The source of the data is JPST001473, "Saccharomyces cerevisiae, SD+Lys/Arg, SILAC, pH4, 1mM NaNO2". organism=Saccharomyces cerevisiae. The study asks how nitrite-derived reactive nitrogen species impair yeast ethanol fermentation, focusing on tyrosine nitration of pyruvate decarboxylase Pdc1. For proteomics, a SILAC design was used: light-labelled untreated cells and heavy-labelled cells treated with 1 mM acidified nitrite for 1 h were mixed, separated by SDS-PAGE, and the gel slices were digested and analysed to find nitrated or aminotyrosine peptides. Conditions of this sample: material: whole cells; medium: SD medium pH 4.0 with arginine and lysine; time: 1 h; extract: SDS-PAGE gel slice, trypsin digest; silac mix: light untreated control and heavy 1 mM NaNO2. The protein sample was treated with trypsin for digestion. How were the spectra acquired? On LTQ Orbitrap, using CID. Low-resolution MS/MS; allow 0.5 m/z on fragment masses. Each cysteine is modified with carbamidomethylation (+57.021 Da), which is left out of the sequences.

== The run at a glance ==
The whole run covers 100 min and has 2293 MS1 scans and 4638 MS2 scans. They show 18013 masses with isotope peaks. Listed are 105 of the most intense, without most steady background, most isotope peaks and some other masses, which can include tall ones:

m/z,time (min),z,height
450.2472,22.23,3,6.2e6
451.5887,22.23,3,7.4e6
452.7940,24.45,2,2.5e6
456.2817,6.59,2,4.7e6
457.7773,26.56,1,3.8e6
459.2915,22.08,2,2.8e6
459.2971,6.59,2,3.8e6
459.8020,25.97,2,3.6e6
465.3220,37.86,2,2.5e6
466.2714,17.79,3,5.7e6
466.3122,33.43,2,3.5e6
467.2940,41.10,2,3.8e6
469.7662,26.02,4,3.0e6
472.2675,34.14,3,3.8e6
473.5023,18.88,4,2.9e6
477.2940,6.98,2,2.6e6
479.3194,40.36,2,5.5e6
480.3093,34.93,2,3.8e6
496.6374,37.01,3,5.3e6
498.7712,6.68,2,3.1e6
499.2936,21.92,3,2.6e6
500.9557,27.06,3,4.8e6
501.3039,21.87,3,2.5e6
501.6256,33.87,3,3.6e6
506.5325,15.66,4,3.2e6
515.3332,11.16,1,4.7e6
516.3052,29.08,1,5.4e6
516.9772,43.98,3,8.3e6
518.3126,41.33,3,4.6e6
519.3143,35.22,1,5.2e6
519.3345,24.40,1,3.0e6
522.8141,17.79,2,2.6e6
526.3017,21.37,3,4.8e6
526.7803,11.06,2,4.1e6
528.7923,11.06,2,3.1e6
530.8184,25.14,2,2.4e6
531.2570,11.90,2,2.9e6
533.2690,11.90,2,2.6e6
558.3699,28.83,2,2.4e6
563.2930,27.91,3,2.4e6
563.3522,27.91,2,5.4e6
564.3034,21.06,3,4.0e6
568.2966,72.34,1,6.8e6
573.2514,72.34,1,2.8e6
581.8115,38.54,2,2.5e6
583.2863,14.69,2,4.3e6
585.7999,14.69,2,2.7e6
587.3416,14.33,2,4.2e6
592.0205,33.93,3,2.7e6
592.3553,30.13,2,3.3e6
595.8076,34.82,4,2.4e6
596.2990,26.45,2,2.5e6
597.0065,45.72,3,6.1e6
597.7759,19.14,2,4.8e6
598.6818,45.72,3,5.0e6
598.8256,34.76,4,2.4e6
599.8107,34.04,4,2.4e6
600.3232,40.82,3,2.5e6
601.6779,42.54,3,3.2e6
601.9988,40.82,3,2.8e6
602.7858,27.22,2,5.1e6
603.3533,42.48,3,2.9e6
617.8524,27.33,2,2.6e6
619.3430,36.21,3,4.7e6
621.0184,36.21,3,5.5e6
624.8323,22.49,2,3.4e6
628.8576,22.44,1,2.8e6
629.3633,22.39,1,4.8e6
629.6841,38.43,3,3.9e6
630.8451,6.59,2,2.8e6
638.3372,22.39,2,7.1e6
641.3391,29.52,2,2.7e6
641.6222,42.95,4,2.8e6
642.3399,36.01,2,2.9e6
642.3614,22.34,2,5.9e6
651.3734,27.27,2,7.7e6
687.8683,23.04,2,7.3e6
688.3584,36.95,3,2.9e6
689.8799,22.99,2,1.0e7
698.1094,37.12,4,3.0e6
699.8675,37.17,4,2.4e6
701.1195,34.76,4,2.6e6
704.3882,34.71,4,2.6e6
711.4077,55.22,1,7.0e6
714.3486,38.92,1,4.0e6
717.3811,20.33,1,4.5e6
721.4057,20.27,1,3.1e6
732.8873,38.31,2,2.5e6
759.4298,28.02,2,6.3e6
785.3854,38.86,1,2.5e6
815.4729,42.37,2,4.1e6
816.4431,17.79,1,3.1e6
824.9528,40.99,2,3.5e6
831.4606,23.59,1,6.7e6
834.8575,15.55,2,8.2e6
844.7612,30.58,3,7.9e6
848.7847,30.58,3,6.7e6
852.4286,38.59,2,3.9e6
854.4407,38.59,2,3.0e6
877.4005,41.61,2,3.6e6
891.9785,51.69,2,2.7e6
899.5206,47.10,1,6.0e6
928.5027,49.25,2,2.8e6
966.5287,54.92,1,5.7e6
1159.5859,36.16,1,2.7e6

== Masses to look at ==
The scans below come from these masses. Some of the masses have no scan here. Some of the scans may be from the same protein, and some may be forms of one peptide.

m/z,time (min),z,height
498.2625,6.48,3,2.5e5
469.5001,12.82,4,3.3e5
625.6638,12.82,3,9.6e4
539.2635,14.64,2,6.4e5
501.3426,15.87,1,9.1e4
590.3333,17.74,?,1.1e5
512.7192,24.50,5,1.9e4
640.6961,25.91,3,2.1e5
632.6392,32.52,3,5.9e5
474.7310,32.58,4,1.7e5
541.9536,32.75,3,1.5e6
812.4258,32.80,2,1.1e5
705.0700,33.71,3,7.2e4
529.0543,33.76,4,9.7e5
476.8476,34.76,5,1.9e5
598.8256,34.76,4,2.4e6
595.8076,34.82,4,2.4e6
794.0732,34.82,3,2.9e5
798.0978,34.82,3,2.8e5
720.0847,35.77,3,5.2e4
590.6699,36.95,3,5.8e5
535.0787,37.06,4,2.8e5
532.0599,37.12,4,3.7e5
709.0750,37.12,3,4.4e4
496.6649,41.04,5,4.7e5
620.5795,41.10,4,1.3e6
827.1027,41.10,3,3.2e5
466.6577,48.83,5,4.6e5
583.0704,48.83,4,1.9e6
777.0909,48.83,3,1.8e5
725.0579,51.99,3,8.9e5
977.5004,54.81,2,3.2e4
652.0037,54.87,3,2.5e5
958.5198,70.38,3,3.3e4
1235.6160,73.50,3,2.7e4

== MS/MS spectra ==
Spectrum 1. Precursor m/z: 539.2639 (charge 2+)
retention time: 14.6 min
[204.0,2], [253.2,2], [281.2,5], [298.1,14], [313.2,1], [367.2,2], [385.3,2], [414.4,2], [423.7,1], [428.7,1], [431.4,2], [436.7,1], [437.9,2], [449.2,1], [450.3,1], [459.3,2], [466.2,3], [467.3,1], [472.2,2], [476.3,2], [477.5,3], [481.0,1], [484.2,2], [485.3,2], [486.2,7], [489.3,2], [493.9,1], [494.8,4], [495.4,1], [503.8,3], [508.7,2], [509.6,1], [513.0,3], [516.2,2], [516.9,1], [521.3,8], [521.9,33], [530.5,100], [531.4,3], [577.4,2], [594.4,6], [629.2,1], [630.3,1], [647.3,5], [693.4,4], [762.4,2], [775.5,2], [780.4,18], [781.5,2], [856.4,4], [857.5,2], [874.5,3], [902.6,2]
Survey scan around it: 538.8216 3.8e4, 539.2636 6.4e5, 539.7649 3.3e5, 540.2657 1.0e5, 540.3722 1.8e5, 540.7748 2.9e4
Peptide: CHSVYKVNA (confidence 0.99)
Source protein: Ubiquitin-ribosomal protein eS31 fusion protein (RPS31, P05759)
Ion assignments: {"y5": 594.4, "y6": 693.4, "y7": 780.4, "b2": 298.1, "b5": 647.3, "b7": 874.5, "b8^2": 494.8, "y5-NH3": 577.4, "b4-H2O": 466.2, "b7-H2O": 856.4, "precursor-H2O^2": 530.5, "y7 M+1": 781.5}

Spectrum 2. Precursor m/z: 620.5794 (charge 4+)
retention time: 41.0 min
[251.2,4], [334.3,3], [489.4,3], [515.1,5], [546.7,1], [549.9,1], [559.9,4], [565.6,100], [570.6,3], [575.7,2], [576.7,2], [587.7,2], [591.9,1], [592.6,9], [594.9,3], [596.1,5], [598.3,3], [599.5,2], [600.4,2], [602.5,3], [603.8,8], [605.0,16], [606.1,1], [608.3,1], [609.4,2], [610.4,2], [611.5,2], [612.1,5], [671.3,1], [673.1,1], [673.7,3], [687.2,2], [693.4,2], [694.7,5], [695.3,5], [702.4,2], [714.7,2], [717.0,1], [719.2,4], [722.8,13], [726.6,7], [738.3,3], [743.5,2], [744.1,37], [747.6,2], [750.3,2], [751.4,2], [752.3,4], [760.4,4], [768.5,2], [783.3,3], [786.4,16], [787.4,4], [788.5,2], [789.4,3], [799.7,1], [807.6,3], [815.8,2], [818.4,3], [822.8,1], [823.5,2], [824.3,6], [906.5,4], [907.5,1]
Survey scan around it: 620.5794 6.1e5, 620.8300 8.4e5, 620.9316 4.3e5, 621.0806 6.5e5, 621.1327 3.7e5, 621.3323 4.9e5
Peptide: LHM(+15.99)GTDDVRLAPELNQAIWKR (confidence 0.95)
Source protein: Large ribosomal subunit protein eL31A (RPL31A, P0C2H8)
Ion assignments: {"y3": 489.4, "y4": 602.5, "y14^3": 565.6, "y19^3": 744.1, "b2": 251.2, "b7": 786.4, "b7 M+1": 787.4}

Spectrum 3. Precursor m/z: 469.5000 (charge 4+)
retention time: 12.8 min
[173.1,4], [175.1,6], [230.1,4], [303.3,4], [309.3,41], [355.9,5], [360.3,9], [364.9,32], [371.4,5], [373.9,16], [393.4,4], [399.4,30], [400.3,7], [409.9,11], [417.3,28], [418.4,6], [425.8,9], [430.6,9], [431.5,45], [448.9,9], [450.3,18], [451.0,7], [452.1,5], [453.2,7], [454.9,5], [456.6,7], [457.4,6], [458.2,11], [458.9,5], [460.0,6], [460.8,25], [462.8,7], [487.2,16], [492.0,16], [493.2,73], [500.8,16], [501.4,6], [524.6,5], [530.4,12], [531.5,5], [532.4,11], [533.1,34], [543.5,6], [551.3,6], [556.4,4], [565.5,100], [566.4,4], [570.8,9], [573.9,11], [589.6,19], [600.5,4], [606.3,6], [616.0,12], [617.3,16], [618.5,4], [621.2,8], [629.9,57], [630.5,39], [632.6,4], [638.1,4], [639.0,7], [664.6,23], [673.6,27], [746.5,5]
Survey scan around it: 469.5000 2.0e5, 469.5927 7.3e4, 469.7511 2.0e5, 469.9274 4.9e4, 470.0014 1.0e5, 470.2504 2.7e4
Peptide: RLEGRGTETEESINKR (confidence 0.99)
Source protein: Guanylate kinase (GUK1, P15454)
Ion assignments: {"y1": 175.1, "y2": 303.3, "y3": 417.3, "y4": 530.4, "y5": 617.3, "y5^2": 309.3, "y6": 746.5, "y6^2": 373.9, "y11^2": 632.6, "y13^3": 493.2, "y15^3": 573.9, "b3": 399.4, "b8^2": 450.3, "b9^2": 500.8, "b10^2": 565.5, "b11^2": 629.9, "b12^2": 673.6, "b9-H2O^2": 492.0, "b12-H2O^2": 664.6, "b13^3 or y13-H2O^3": 487.2, "y3 M+1": 418.4, "y4 M+1": 531.5, "y5 M+1": 618.5}

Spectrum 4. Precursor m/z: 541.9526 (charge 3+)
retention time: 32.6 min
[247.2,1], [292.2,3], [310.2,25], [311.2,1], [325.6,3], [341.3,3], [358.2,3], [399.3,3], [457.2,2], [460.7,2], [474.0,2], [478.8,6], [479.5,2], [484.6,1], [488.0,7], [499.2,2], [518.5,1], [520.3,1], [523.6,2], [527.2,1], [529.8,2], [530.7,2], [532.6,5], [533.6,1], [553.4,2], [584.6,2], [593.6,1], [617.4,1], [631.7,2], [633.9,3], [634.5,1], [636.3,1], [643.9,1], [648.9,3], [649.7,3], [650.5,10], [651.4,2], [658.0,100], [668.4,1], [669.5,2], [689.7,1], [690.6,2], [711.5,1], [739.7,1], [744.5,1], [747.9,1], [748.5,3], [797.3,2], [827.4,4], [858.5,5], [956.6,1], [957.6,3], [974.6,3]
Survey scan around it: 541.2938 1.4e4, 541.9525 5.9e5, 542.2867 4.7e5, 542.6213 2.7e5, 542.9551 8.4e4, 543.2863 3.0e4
Peptide: (+42.01)-SDLVNKKFPAGDYK (confidence 0.99)
Source protein: Peroxiredoxin AHP1 (AHP1, P38013)
Ion assignments: {"y2": 310.2, "y6": 650.5, "y7^2": 399.3, "y10^2": 584.6, "y11^2": 633.9, "y12^2": 690.6, "b3": 358.2, "b4": 457.2, "b7": 827.4, "b8": 974.6, "b12^2": 658.0, "y2-H2O": 292.2, "b8-H2O^2": 478.8, "b12-H2O^2": 648.9, "y6 M+1": 651.4}

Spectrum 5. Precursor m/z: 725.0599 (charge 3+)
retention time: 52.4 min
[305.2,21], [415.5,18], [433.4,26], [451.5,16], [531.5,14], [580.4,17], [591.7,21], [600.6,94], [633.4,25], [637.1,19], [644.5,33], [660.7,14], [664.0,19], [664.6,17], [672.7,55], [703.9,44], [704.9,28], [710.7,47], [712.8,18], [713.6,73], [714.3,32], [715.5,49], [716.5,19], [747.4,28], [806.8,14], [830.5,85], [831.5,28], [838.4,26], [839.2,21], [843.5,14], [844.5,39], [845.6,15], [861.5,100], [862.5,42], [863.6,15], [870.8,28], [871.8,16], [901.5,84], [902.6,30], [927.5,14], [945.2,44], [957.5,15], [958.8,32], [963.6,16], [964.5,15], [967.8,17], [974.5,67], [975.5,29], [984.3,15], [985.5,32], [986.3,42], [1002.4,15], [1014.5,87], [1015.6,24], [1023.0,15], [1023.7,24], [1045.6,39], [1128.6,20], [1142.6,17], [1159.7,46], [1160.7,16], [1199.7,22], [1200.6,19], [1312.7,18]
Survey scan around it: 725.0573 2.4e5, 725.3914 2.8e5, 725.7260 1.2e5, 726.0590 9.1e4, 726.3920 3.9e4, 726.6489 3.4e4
Peptide: TRSSVLADALNAINNAEKTGK (confidence 0.99)
Source protein: Small ribosomal subunit protein uS8A (RPS22A, P0C0W1) (or a close relative)
Ion assignments: {"y3": 305.2, "y4": 433.4, "y6": 633.4, "y7": 747.4, "y8": 861.5, "y9": 974.5, "y10": 1045.6, "y11": 1159.7, "y11^2": 580.4, "y12^2": 637.1, "y13^2": 672.7, "y19^2": 958.8, "b5": 531.5, "b6": 644.5, "b7": 715.5, "b8": 830.5, "b9": 901.5, "b9^2": 451.5, "b11": 1128.6, "b12": 1199.7, "b12^2": 600.6, "b13": 1312.7, "b14^2": 714.3, "b16^2": 806.8, "b19^2": 985.5, "y9-NH3": 957.5, "y11-NH3": 1142.6, "b20^2 or b10": 1014.5, "b7 M+1": 716.5, "b8 M+1": 831.5, "y8 M+1": 862.5, "b9 M+1": 902.6, "y9 M+1": 975.5, "y11 M+1": 1160.7, "b12 M+1": 1200.6}

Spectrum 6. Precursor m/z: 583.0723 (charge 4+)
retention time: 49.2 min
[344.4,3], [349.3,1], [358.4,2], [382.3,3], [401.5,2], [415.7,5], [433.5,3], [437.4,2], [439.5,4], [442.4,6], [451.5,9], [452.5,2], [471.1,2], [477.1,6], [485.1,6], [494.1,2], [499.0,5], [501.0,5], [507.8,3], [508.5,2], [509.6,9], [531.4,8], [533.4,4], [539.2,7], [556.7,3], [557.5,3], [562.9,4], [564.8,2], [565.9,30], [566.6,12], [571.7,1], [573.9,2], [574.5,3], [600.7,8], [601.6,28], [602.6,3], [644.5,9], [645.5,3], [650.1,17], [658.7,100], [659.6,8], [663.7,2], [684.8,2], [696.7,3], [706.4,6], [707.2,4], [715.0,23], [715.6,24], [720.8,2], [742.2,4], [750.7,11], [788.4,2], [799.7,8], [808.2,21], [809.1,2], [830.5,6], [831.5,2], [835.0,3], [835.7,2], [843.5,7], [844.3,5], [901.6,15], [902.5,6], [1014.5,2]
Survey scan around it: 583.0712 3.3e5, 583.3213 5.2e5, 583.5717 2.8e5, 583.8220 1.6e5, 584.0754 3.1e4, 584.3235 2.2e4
Relative to scan 5, this peptide measures about 156.10 Da heavier. Recurring here: scan 5's b5, b6, b8, b9 and b9^2. Shifted by that mass, divided by the ion's charge: scan 5's y11^2 to 658.7 (y12^2 here), y12^2 to 715.0 (y13^2 here), y13^2 to 750.7 (y14^2 here).
Peptide: TRSSVLADALNAINNAEKTGKR (confidence 0.90)
Source protein: Small ribosomal subunit protein uS8A (RPS22A, P0C0W1) (or a close relative)
Ion assignments: {"y9^2": 509.6, "y10^2": 565.9, "y11^2": 601.6, "y12^2": 658.7, "y13^2": 715.0, "y14^2": 750.7, "y15^2": 808.2, "y16^2": 843.5, "b5": 531.4, "b6": 644.5, "b8": 830.5, "b9": 901.6, "b9^2": 451.5, "b12^2 or y17^3": 600.7, "b6 M+1": 645.5, "b8 M+1": 831.5, "b9 M+1": 902.5}

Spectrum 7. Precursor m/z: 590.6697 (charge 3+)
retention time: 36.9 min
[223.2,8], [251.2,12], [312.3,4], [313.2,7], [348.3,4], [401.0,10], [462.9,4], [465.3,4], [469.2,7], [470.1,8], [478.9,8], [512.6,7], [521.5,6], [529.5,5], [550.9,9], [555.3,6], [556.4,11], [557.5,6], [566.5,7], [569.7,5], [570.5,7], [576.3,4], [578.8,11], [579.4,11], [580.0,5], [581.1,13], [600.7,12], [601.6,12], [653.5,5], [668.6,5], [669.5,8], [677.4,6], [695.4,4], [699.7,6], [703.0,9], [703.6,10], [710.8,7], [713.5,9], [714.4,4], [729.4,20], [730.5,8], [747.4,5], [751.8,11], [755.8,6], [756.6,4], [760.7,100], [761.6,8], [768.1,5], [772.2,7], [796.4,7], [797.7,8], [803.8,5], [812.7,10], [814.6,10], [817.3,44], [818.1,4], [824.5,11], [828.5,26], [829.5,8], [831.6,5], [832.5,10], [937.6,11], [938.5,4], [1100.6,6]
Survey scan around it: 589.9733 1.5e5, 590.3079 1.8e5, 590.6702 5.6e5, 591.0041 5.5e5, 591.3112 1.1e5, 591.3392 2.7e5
Peptide: HIDVTFTKVNNQLIK (confidence 0.99)
Source protein: Large ribosomal subunit protein uL6A (RPL9A, P05738) (or a close relative)
Ion assignments: {"y6": 729.4, "y7": 828.5, "y8^2": 478.9, "y9^2": 529.5, "y11^2": 653.5, "y12^2": 703.0, "y13^2": 760.7, "y14^2": 817.3, "b2": 251.2, "b4": 465.3, "b6": 713.5, "b7": 814.6, "b9^2": 521.5, "b10^2": 578.8, "b12^2": 699.7, "b14^2": 812.7, "b6-H2O": 695.4, "b7-H2O": 796.4, "a2": 223.2, "b6 M+1": 714.4, "y6 M+1": 730.5, "y7 M+1": 829.5}

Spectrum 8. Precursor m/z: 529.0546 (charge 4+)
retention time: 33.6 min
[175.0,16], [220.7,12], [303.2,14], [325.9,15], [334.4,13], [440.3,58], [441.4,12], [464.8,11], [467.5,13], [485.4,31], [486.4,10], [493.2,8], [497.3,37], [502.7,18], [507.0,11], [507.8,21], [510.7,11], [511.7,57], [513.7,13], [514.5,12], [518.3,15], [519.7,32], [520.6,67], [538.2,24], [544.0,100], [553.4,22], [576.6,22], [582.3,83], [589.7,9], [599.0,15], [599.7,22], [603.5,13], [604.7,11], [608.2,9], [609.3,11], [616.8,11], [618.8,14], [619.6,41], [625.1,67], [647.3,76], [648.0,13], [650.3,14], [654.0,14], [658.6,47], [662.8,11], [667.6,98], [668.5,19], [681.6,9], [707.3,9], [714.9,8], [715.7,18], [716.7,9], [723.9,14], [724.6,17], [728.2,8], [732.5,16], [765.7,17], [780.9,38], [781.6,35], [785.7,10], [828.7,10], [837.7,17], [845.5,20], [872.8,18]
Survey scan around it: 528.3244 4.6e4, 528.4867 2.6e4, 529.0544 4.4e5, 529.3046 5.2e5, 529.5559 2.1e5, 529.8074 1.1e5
Peptide: AGLKDVVTREYTINLHKR (confidence 0.99)
Source protein: Large ribosomal subunit protein eL31A (RPL31A, P0C2H8) (or a close relative)
Ion assignments: {"y1": 175.0, "y2": 303.2, "y3": 440.3, "y4": 553.4, "y5^2": 334.4, "y12^2": 765.7, "y13^3": 544.0, "y14^2": 872.8, "y14^3": 582.3, "y15^3": 625.1, "b5": 485.4, "b13^2": 723.9, "b14^2": 780.9, "b15^2": 837.7, "b17^3": 647.3, "b12-H2O^2": 658.6, "b15-H2O^2": 828.7, "b12^2 or y5": 667.6, "y3 M+1": 441.4, "b5 M+1": 486.4}

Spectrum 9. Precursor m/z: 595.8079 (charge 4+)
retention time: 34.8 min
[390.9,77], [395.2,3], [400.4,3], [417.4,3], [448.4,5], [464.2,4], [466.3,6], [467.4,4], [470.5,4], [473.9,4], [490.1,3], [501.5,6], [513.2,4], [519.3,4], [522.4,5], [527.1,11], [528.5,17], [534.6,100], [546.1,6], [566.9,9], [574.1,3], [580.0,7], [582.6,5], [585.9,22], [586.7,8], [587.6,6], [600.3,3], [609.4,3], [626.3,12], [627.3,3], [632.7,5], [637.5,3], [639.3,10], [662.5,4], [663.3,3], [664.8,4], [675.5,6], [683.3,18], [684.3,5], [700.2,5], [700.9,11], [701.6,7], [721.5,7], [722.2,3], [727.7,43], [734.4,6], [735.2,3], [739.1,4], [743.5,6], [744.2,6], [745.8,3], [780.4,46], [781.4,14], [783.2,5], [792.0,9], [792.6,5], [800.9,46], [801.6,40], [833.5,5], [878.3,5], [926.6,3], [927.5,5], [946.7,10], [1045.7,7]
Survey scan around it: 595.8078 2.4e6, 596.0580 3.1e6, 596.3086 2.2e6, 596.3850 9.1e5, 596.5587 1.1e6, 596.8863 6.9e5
Peptide: SLGVKDTTHIKFASDPGCAFTK (confidence 0.99)
Source protein: Peroxiredoxin AHP1 (AHP1, P38013)
Ion assignments: {"y3": 395.2, "y4": 466.3, "y5": 626.3, "y6": 683.3, "y7": 780.4, "y7^2": 390.9, "y20^3": 727.7, "b6": 600.3, "b14^2": 743.5, "b15^2": 800.9, "b15^3": 534.6, "b16^3": 566.9, "b17^3": 585.9, "b18^3": 639.3, "b15-H2O^2": 792.0, "y5 M+1": 627.3, "y6 M+1": 684.3, "y7 M+1": 781.4}

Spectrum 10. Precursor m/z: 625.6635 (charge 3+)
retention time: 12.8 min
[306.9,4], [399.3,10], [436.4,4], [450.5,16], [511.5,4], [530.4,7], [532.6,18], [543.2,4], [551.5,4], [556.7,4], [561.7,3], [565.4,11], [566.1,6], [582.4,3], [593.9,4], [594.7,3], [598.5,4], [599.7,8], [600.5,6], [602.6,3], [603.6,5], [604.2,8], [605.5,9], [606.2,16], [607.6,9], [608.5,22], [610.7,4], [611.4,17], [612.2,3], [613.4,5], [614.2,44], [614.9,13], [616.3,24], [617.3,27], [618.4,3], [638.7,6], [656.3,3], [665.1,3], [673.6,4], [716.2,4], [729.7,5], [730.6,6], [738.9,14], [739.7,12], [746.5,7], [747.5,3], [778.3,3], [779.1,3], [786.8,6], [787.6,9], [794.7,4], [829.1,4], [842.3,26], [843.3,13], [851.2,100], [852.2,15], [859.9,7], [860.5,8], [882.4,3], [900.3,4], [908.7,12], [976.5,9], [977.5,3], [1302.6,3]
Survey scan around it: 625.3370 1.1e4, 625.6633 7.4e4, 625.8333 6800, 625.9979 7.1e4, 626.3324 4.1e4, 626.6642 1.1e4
Same neutral mass as scan 3, in a different charge state and at about the same time. The peaks in common include that scan's b8^2, b10^2, y4, y5 and y6.
Peptide: RLEGRGTETEESINKR (confidence 0.99)
Source protein: Guanylate kinase (GUK1, P15454)
Ion assignments: {"y4": 530.4, "y5": 617.3, "y6": 746.5, "y8": 976.5, "y13^2": 738.9, "y15^2": 859.9, "b5^2": 306.9, "b8^2": 450.5, "b10^2": 565.4, "b14^2": 786.8, "b15^2": 851.2, "b3 or y3-H2O": 399.3, "b15-H2O^2 or b15-NH3^2": 842.3, "y5 M+1": 618.4, "y6 M+1": 747.5, "y8 M+1": 977.5}

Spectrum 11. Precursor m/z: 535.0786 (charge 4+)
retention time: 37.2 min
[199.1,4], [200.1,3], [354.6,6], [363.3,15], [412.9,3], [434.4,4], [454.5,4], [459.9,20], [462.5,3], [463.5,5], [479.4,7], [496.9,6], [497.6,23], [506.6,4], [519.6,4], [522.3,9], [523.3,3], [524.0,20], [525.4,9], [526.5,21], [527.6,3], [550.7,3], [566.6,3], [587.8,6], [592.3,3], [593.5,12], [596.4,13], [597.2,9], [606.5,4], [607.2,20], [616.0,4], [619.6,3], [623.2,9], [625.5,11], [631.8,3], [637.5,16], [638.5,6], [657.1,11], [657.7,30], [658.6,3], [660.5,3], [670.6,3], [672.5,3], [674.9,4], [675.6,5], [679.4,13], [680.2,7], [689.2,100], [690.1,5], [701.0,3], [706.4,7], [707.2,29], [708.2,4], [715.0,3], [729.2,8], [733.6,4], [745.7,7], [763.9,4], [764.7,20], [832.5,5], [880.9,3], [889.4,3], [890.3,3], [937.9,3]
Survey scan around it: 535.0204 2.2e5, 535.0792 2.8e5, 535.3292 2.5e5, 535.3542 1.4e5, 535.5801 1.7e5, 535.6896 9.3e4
Peptide: NLK(+4.03)HIDVTFTK(+4.03)VNNQLIK(+4.03) (confidence 0.99)
Source protein: Large ribosomal subunit protein uL6A (RPL9A, P05738) (or a close relative)
Ion assignments: {"y6": 733.6, "y7": 832.5, "y10^2": 607.2, "y11^2": 657.7, "y12^2": 707.2, "y13^2": 764.7, "y16^3": 637.5, "b6^2": 363.3, "b16^3": 625.5, "y15^3 or b5-NH3": 593.5}

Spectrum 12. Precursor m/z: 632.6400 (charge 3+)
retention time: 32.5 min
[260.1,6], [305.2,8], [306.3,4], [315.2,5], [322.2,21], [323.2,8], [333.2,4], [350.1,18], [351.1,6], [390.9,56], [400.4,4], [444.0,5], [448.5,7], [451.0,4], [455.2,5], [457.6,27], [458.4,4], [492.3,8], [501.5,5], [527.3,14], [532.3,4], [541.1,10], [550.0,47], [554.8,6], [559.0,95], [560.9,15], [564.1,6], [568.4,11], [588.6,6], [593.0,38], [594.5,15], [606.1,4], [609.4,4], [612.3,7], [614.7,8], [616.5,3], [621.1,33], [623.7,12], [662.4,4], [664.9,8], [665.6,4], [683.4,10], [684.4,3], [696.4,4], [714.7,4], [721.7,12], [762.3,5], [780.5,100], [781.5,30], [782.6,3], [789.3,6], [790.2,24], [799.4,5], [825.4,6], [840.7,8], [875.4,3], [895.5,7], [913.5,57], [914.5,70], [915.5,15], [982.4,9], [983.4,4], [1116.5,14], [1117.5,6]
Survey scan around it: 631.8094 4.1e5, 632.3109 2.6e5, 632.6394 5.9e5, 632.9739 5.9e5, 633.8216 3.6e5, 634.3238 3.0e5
Against scan 9, the neutral mass is about 484.30 Da lighter. Recurring here: that scan's y6, y7 and y7^2. Moved by the same mass, divided by the ion's charge: scan 9's b15^2 to 559.0 (b10^2 here).
Peptide: DTTHIKFASDPGCAFTK (confidence 0.99)
Source protein: Peroxiredoxin AHP1 (AHP1, P38013)
Ion assignments: {"y6": 683.4, "y7": 780.5, "y7^2": 390.9, "y8": 895.5, "y9": 982.4, "y12^2": 664.9, "y13^2": 721.7, "y14^2": 790.2, "y15^3": 560.9, "y16^3": 594.5, "b4": 455.2, "b5": 568.4, "b6": 696.4, "b8": 914.5, "b8^2": 457.6, "b10": 1116.5, "b10^2": 559.0, "b16^2": 875.4, "y10^2 or y14^3": 527.3, "y6 M+1": 684.4, "y7 M+1": 781.5, "b8 M+1": 915.5, "y9 M+1": 983.4, "b10 M+1": 1117.5}

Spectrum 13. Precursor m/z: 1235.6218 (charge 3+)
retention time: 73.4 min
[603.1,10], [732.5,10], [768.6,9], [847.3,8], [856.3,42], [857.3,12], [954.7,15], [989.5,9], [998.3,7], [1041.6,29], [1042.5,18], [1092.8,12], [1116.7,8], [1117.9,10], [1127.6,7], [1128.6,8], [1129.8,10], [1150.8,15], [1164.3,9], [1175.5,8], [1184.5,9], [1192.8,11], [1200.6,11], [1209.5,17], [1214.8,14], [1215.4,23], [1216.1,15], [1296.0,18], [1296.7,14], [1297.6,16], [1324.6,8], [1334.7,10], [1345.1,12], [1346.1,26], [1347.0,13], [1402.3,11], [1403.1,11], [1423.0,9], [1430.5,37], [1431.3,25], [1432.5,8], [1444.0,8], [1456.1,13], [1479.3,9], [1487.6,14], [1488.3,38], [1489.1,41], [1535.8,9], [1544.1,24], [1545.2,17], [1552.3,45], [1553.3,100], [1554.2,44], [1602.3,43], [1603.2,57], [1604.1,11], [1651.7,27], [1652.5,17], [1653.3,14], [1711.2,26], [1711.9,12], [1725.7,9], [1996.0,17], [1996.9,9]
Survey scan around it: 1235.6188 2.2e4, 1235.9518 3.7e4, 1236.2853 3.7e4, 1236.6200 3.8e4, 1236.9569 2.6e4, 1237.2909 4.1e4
Peptide: WAM(+15.99)VVEN(+0.98)GIVTYAAKETNPGTDVTVSSVESVLAHL (confidence 0.45) / WAM(+15.99)VVENGIVTYAAKETN(+0.98)PGTDVTVSSVESVLAHL (confidence 0.10) / something else (confidence 0.45)
Source protein: Peroxiredoxin AHP1 (AHP1, P38013), if the peptide is right
Ion assignments, taking the likeliest candidate: {"y7": 768.6, "y9": 954.7, "y10": 1041.6, "y14": 1456.1, "y17": 1711.2, "y17^2": 856.3, "y22^2": 1127.6, "y26^2": 1345.1, "y29^2": 1487.6, "y30^2": 1552.3, "b6": 732.5, "b10": 1116.7, "b18^2": 998.3, "b11-NH3": 1200.6, "b25-NH3^2": 1324.6, "b7 or y17-H2O^2": 847.3, "y10 M+1": 1042.5}

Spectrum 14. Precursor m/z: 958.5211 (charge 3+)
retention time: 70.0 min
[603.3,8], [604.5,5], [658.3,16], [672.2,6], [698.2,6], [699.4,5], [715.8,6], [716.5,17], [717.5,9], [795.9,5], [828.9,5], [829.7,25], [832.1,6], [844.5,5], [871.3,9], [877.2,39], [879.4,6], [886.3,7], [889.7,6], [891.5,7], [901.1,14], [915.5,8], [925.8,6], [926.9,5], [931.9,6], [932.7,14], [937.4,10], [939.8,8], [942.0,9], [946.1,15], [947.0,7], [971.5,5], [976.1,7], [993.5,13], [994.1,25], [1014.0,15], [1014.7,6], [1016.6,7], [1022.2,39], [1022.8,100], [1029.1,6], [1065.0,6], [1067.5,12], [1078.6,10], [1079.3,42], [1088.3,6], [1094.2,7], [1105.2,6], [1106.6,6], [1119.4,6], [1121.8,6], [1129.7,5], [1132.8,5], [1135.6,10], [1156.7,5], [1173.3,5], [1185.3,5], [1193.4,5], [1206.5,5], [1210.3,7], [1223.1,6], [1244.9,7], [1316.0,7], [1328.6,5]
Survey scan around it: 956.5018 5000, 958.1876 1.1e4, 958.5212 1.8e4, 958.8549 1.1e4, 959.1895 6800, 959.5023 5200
Peptide: no confident match

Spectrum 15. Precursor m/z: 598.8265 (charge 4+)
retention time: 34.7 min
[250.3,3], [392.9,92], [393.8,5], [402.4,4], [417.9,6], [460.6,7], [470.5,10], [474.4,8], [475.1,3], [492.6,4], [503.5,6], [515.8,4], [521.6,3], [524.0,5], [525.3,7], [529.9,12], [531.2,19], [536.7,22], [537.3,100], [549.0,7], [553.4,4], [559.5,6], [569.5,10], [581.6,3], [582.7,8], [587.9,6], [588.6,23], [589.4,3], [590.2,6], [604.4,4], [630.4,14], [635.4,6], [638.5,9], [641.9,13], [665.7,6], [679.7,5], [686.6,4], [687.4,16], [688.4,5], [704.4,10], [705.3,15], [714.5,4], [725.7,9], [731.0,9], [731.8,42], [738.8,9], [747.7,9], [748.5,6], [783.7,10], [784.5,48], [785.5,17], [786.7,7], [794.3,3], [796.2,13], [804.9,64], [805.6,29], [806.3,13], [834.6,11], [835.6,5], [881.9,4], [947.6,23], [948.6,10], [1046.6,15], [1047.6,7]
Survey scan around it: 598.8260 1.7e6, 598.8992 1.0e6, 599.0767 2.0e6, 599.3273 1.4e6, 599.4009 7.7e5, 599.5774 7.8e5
Peptide: SLGVK(+4.03)DTTHIK(+4.03)FASDPGCAFTK(+4.03) (confidence 0.99)
Source protein: Peroxiredoxin AHP1 (AHP1, P38013)
Ion assignments: {"y4": 470.5, "y5": 630.4, "y6": 687.4, "y7": 784.5, "y7^2": 392.9, "y13^2": 725.7, "y14^2": 794.3, "y20^3": 731.8, "b6": 604.4, "b7": 705.3, "b13^2": 704.4, "b14^2": 747.7, "b15^2": 804.9, "b15^3": 537.3, "b16^3": 569.5, "b17^3": 588.6, "b18^3": 641.9, "b14-H2O^2": 738.8, "b15-H2O^2": 796.2, "y7 M+1": 785.5}

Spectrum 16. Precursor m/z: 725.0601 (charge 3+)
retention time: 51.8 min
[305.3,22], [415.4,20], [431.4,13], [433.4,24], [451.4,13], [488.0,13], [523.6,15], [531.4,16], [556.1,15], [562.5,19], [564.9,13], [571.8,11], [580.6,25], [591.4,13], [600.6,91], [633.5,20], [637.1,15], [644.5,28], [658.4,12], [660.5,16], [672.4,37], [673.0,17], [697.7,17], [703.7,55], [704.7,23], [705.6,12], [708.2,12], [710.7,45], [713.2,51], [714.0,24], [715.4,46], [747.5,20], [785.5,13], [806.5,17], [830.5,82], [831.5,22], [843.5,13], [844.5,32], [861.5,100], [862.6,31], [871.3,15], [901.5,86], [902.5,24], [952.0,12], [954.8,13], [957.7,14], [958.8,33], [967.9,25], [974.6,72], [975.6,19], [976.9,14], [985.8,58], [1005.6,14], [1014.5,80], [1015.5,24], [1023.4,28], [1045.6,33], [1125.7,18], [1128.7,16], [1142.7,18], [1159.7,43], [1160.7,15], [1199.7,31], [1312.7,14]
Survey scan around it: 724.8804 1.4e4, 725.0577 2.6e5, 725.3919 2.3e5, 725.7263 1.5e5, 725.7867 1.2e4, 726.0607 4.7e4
The same precursor as scan 5. The peaks in common include that scan's y8, y9, y10, y11, y11^2, y12^2, y13^2 and y19^2.
Peptide: TRSSVLADALNAINNAEKTGK (confidence 0.99)
Source protein: Small ribosomal subunit protein uS8A (RPS22A, P0C0W1) (or a close relative)
Ion assignments: {"y3": 305.3, "y4": 433.4, "y6": 633.5, "y7": 747.5, "y8": 861.5, "y8^2": 431.4, "y9": 974.6, "y9^2": 488.0, "y10": 1045.6, "y10^2": 523.6, "y11": 1159.7, "y11^2": 580.6, "y12^2": 637.1, "y13^2": 672.4, "y19^2": 958.8, "b5": 531.4, "b6": 644.5, "b7": 715.4, "b8": 830.5, "b9": 901.5, "b9^2": 451.4, "b11": 1128.7, "b11^2": 564.9, "b12": 1199.7, "b12^2": 600.6, "b13": 1312.7, "b16^2": 806.5, "b19^2": 985.8, "y8-NH3": 844.5, "y11-NH3": 1142.7, "b12-H2O^2": 591.4, "b17^2 or y17^2": 871.3, "b20^2 or b10": 1014.5, "b8 M+1": 831.5, "y8 M+1": 862.6, "b9 M+1": 902.5, "y9 M+1": 975.6, "y11 M+1": 1160.7}

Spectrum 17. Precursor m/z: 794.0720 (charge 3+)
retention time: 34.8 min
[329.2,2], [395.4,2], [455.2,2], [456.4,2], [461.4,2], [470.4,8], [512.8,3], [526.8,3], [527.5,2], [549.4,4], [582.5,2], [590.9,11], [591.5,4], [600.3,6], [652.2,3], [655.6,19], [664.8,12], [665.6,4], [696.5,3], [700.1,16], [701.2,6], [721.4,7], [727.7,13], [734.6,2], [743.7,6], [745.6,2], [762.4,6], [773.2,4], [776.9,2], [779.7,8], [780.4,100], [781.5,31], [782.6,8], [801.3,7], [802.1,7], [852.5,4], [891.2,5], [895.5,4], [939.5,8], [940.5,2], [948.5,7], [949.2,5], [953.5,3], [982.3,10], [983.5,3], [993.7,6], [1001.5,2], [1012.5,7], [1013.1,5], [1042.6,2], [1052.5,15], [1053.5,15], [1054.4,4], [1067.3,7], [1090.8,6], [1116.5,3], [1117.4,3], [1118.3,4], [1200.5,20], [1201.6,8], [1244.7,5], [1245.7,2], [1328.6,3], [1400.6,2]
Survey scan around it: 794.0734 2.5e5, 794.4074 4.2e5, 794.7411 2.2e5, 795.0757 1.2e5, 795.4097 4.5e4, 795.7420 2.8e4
The same neutral mass as scan 9, at another charge and at about the same time. Shared peaks include scan 9's b6, y3, y7 and y20^3.
Peptide: SLGVKDTTHIKFASDPGCAFTK (confidence 0.99)
Source protein: Peroxiredoxin AHP1 (AHP1, P38013)
Ion assignments: {"y3": 395.4, "y7": 780.4, "y8": 895.5, "y9": 982.3, "y10": 1053.5, "y11": 1200.5, "y12": 1328.6, "y17^2": 948.5, "y18^2": 1012.5, "y20^3": 727.7, "b6": 600.3, "b9": 939.5, "b10": 1052.5, "b11^2": 590.9, "b13^2": 700.1, "y12^2 or b12^2": 664.8, "y7 M+1": 781.5, "b9 M+1": 940.5, "y9 M+1": 983.5, "y10 M+1": 1054.4, "y11 M+1": 1201.6}

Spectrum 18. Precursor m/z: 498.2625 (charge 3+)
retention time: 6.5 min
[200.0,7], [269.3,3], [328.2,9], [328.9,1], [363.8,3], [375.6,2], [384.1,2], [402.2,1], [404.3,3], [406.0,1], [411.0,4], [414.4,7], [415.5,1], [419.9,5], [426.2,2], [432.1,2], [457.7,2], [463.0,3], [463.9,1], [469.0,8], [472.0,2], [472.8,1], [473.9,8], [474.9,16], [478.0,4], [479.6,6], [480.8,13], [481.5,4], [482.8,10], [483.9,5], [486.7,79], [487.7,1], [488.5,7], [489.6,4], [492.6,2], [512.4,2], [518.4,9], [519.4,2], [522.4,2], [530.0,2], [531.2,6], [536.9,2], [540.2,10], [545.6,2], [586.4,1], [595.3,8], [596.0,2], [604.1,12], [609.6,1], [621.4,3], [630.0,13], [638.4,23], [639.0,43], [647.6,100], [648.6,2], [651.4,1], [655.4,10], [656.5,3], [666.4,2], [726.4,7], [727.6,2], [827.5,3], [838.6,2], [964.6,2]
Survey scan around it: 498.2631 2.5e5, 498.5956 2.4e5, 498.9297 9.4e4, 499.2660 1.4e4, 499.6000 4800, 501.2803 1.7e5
Peptide: AKSKNHTAHNQTR (confidence 0.99)
Source protein: Large ribosomal subunit protein eL29 (RPL29, P05747)
Ion assignments: {"y3": 404.3, "y4": 518.4, "y5": 655.4, "y5^2": 328.2, "y6": 726.4, "y6^2": 363.8, "y7": 827.5, "y7^2": 414.4, "y8^2": 482.8, "y9^2": 540.2, "y10^2": 604.1, "y11^2": 647.6, "y12^3": 474.9, "b8^2": 419.9, "b9^2": 488.5, "y8-H2O^2": 473.9, "b3-H2O": 269.3, "y12-H2O^3 or y12-NH3^3": 469.0, "y5-NH3 or y11-H2O^2": 638.4, "y4 M+1": 519.4, "y5 M+1": 656.5, "y6 M+1": 727.6}

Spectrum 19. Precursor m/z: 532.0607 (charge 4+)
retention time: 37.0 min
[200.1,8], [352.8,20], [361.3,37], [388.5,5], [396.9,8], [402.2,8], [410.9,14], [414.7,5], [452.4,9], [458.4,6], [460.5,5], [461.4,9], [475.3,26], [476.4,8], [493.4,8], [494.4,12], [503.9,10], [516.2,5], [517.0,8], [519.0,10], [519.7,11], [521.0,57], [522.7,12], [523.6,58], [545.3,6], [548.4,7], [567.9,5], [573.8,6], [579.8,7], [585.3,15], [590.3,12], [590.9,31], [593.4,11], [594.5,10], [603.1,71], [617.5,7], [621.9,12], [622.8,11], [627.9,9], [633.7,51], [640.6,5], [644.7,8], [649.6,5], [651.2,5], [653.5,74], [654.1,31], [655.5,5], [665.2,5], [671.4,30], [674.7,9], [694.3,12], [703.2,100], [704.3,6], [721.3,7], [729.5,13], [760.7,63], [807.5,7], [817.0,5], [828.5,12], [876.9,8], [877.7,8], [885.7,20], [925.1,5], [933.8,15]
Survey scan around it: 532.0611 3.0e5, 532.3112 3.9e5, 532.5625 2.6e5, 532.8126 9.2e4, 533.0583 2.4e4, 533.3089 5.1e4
Compared with scan 7, this peptide measures about 355.23 Da heavier. Shared peaks include scan 7's y6, y7, y11^2, y12^2, y13^2 and y14^2.
Peptide: NLKHIDVTFTKVNNQLIK (confidence 0.99)
Source protein: Large ribosomal subunit protein uL6A (RPL9A, P05738) (or a close relative)
Ion assignments: {"y6": 729.5, "y7": 828.5, "y7^2": 414.7, "y10^2": 603.1, "y11^2": 653.5, "y12^2": 703.2, "y13^2": 760.7, "y14^2": 817.0, "y15^2": 885.7, "y15^3": 590.9, "y16^3": 633.7, "y17^3": 671.4, "b4": 493.4, "b6": 721.3, "b6^2": 361.3, "b7^2": 410.9, "b8^2": 461.4, "b11^2": 649.6, "b16^2": 933.8, "b4-H2O": 475.3, "a2": 200.1, "b10^2 or b15^3": 585.3, "b4-H2O M+1": 476.4}

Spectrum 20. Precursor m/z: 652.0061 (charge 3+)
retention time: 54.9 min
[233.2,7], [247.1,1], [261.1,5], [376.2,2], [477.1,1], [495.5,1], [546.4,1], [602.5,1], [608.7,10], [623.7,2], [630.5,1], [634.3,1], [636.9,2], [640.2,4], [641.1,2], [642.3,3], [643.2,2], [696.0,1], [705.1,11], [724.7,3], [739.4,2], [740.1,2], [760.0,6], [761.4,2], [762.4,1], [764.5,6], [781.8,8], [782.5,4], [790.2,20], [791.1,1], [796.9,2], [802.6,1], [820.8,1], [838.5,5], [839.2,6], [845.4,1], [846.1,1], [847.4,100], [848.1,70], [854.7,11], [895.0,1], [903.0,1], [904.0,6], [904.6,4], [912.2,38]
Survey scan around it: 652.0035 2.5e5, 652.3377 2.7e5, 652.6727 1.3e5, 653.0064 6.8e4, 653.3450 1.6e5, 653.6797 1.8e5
Peptide: FLDGIYVSHKGFITEDL (confidence 0.99)
Source protein: Large ribosomal subunit protein uL6A (RPL9A, P05738)
Ion assignments: {"y12^2": 705.1, "y15^2": 847.4, "y16^2": 904.0, "b2": 261.1, "b13^2": 739.4, "b15^2": 854.7, "b16^2": 912.2, "b16^3": 608.7, "y15-H2O^2": 838.5, "a2": 233.2, "y14^2 or b14^2": 790.2}

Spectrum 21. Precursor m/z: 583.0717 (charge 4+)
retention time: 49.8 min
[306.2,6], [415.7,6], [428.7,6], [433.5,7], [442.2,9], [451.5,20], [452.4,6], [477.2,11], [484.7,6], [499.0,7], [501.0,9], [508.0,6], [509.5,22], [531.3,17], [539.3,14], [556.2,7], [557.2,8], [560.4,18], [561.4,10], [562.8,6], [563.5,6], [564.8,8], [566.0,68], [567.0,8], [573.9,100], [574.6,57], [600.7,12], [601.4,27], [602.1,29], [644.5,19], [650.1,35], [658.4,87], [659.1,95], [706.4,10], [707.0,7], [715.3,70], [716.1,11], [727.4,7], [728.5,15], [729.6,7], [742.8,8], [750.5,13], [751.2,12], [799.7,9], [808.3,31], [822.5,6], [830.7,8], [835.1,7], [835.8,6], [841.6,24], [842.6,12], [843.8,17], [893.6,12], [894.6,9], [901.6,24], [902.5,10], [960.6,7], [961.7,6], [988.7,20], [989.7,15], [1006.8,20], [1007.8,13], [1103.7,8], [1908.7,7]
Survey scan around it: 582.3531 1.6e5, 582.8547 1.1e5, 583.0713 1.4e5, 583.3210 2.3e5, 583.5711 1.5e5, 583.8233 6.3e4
Same precursor as scan 6. Recurring here: that scan's b9^2, y9^2, y10^2, y11^2, y12^2, y14^2, y15^2 and y16^2.
Peptide: TRSSVLADALNAINNAEKTGKR (confidence 0.90)
Source protein: Small ribosomal subunit protein uS8A (RPS22A, P0C0W1) (or a close relative)
Ion assignments: {"y9^2": 509.5, "y10^2": 566.0, "y11^2": 601.4, "y12^2": 658.4, "y13^3": 477.2, "y14^2": 750.5, "y14^3": 501.0, "y15^2": 808.3, "y15^3": 539.3, "y16^2": 843.8, "y16^3": 562.8, "b5": 531.3, "b6": 644.5, "b8": 830.7, "b8^2": 415.7, "b9": 901.6, "b9^2": 451.5, "b10^2": 508.0, "b11^2": 564.8, "b12^2 or y17^3": 600.7, "y13-NH3^2 or y13-H2O^2": 706.4, "y13^2 or b7": 715.3, "b9 M+1": 902.5}

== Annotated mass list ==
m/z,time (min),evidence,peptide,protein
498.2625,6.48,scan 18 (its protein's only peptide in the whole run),AKSKNHTAHNQTR,RPL29 (rests on one peptide)
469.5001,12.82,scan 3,RLEGRGTETEESINKR,GUK1
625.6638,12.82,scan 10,RLEGRGTETEESINKR,GUK1
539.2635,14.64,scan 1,CHSVYKVNA,RPS31
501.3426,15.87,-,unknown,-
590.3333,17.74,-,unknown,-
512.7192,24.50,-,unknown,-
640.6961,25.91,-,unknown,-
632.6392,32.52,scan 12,DTTHIKFASDPGCAFTK,AHP1
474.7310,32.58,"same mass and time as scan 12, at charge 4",DTTHIKFASDPGCAFTK,AHP1
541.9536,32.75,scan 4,(+42.01)-SDLVNKKFPAGDYK,AHP1
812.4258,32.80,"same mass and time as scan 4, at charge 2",(+42.01)-SDLVNKKFPAGDYK,AHP1
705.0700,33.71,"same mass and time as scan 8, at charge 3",AGLKDVVTREYTINLHKR,RPL31A (or a close relative)
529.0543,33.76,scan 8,AGLKDVVTREYTINLHKR,RPL31A (or a close relative)
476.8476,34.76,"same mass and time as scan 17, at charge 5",SLGVKDTTHIKFASDPGCAFTK,AHP1
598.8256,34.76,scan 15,SLGVK(+4.03)DTTHIK(+4.03)FASDPGCAFTK(+4.03),AHP1
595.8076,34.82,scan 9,SLGVKDTTHIKFASDPGCAFTK,AHP1
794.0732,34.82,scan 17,SLGVKDTTHIKFASDPGCAFTK,AHP1
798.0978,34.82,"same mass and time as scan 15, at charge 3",SLGVK(+4.03)DTTHIK(+4.03)FASDPGCAFTK(+4.03),AHP1
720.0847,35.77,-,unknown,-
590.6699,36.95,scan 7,HIDVTFTKVNNQLIK,RPL9A (or a close relative)
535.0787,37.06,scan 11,NLK(+4.03)HIDVTFTK(+4.03)VNNQLIK(+4.03),RPL9A (or a close relative)
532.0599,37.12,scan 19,NLKHIDVTFTKVNNQLIK,RPL9A (or a close relative)
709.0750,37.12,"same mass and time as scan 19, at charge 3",NLKHIDVTFTKVNNQLIK,RPL9A (or a close relative)
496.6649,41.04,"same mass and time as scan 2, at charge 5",LHM(+15.99)GTDDVRLAPELNQAIWKR,RPL31A
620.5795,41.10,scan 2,LHM(+15.99)GTDDVRLAPELNQAIWKR,RPL31A
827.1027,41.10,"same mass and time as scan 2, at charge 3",LHM(+15.99)GTDDVRLAPELNQAIWKR,RPL31A
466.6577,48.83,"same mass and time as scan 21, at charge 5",TRSSVLADALNAINNAEKTGKR,RPS22A (or a close relative)
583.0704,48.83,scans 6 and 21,TRSSVLADALNAINNAEKTGKR,RPS22A (or a close relative)
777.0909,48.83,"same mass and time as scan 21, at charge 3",TRSSVLADALNAINNAEKTGKR,RPS22A (or a close relative)
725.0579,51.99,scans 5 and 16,TRSSVLADALNAINNAEKTGK,RPS22A (or a close relative)
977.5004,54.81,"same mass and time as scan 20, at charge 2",FLDGIYVSHKGFITEDL,RPL9A
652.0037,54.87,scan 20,FLDGIYVSHKGFITEDL,RPL9A
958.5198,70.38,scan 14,unknown,-
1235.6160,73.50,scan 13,WAM(+15.99)VVEN(+0.98)GIVTYAAKETNPGTDVTVSSVESVLAHL (only a guess),"AHP1, if the peptide is right"

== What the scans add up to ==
- Scans 2 and 8: 2 peptides of Large ribosomal subunit protein eL31A (RPL31A, P0C2H8). These scans cover residues 2-19 and 42-62 of its 113 residues. 1 of the peptides could also come from a close relative.
- Scans 4, 9, 12, 15 and 17: 3 peptides of Peroxiredoxin AHP1 (AHP1, P38013). These scans cover residues 2-15 and 103-124 of its 176 residues. Scan 13 may belong here too.
- Scans 5, 6, 16 and 21: 2 peptides of Small ribosomal subunit protein uS8A (RPS22A, P0C0W1). These scans cover residues 2-23 of its 130 residues. Each could also come from a close relative.
- Scans 7, 11, 19 and 20: 3 peptides of Large ribosomal subunit protein uL6A (RPL9A, P05738). These scans cover residues 37-54 and 175-191 of its 191 residues. 2 of the peptides could also come from a close relative.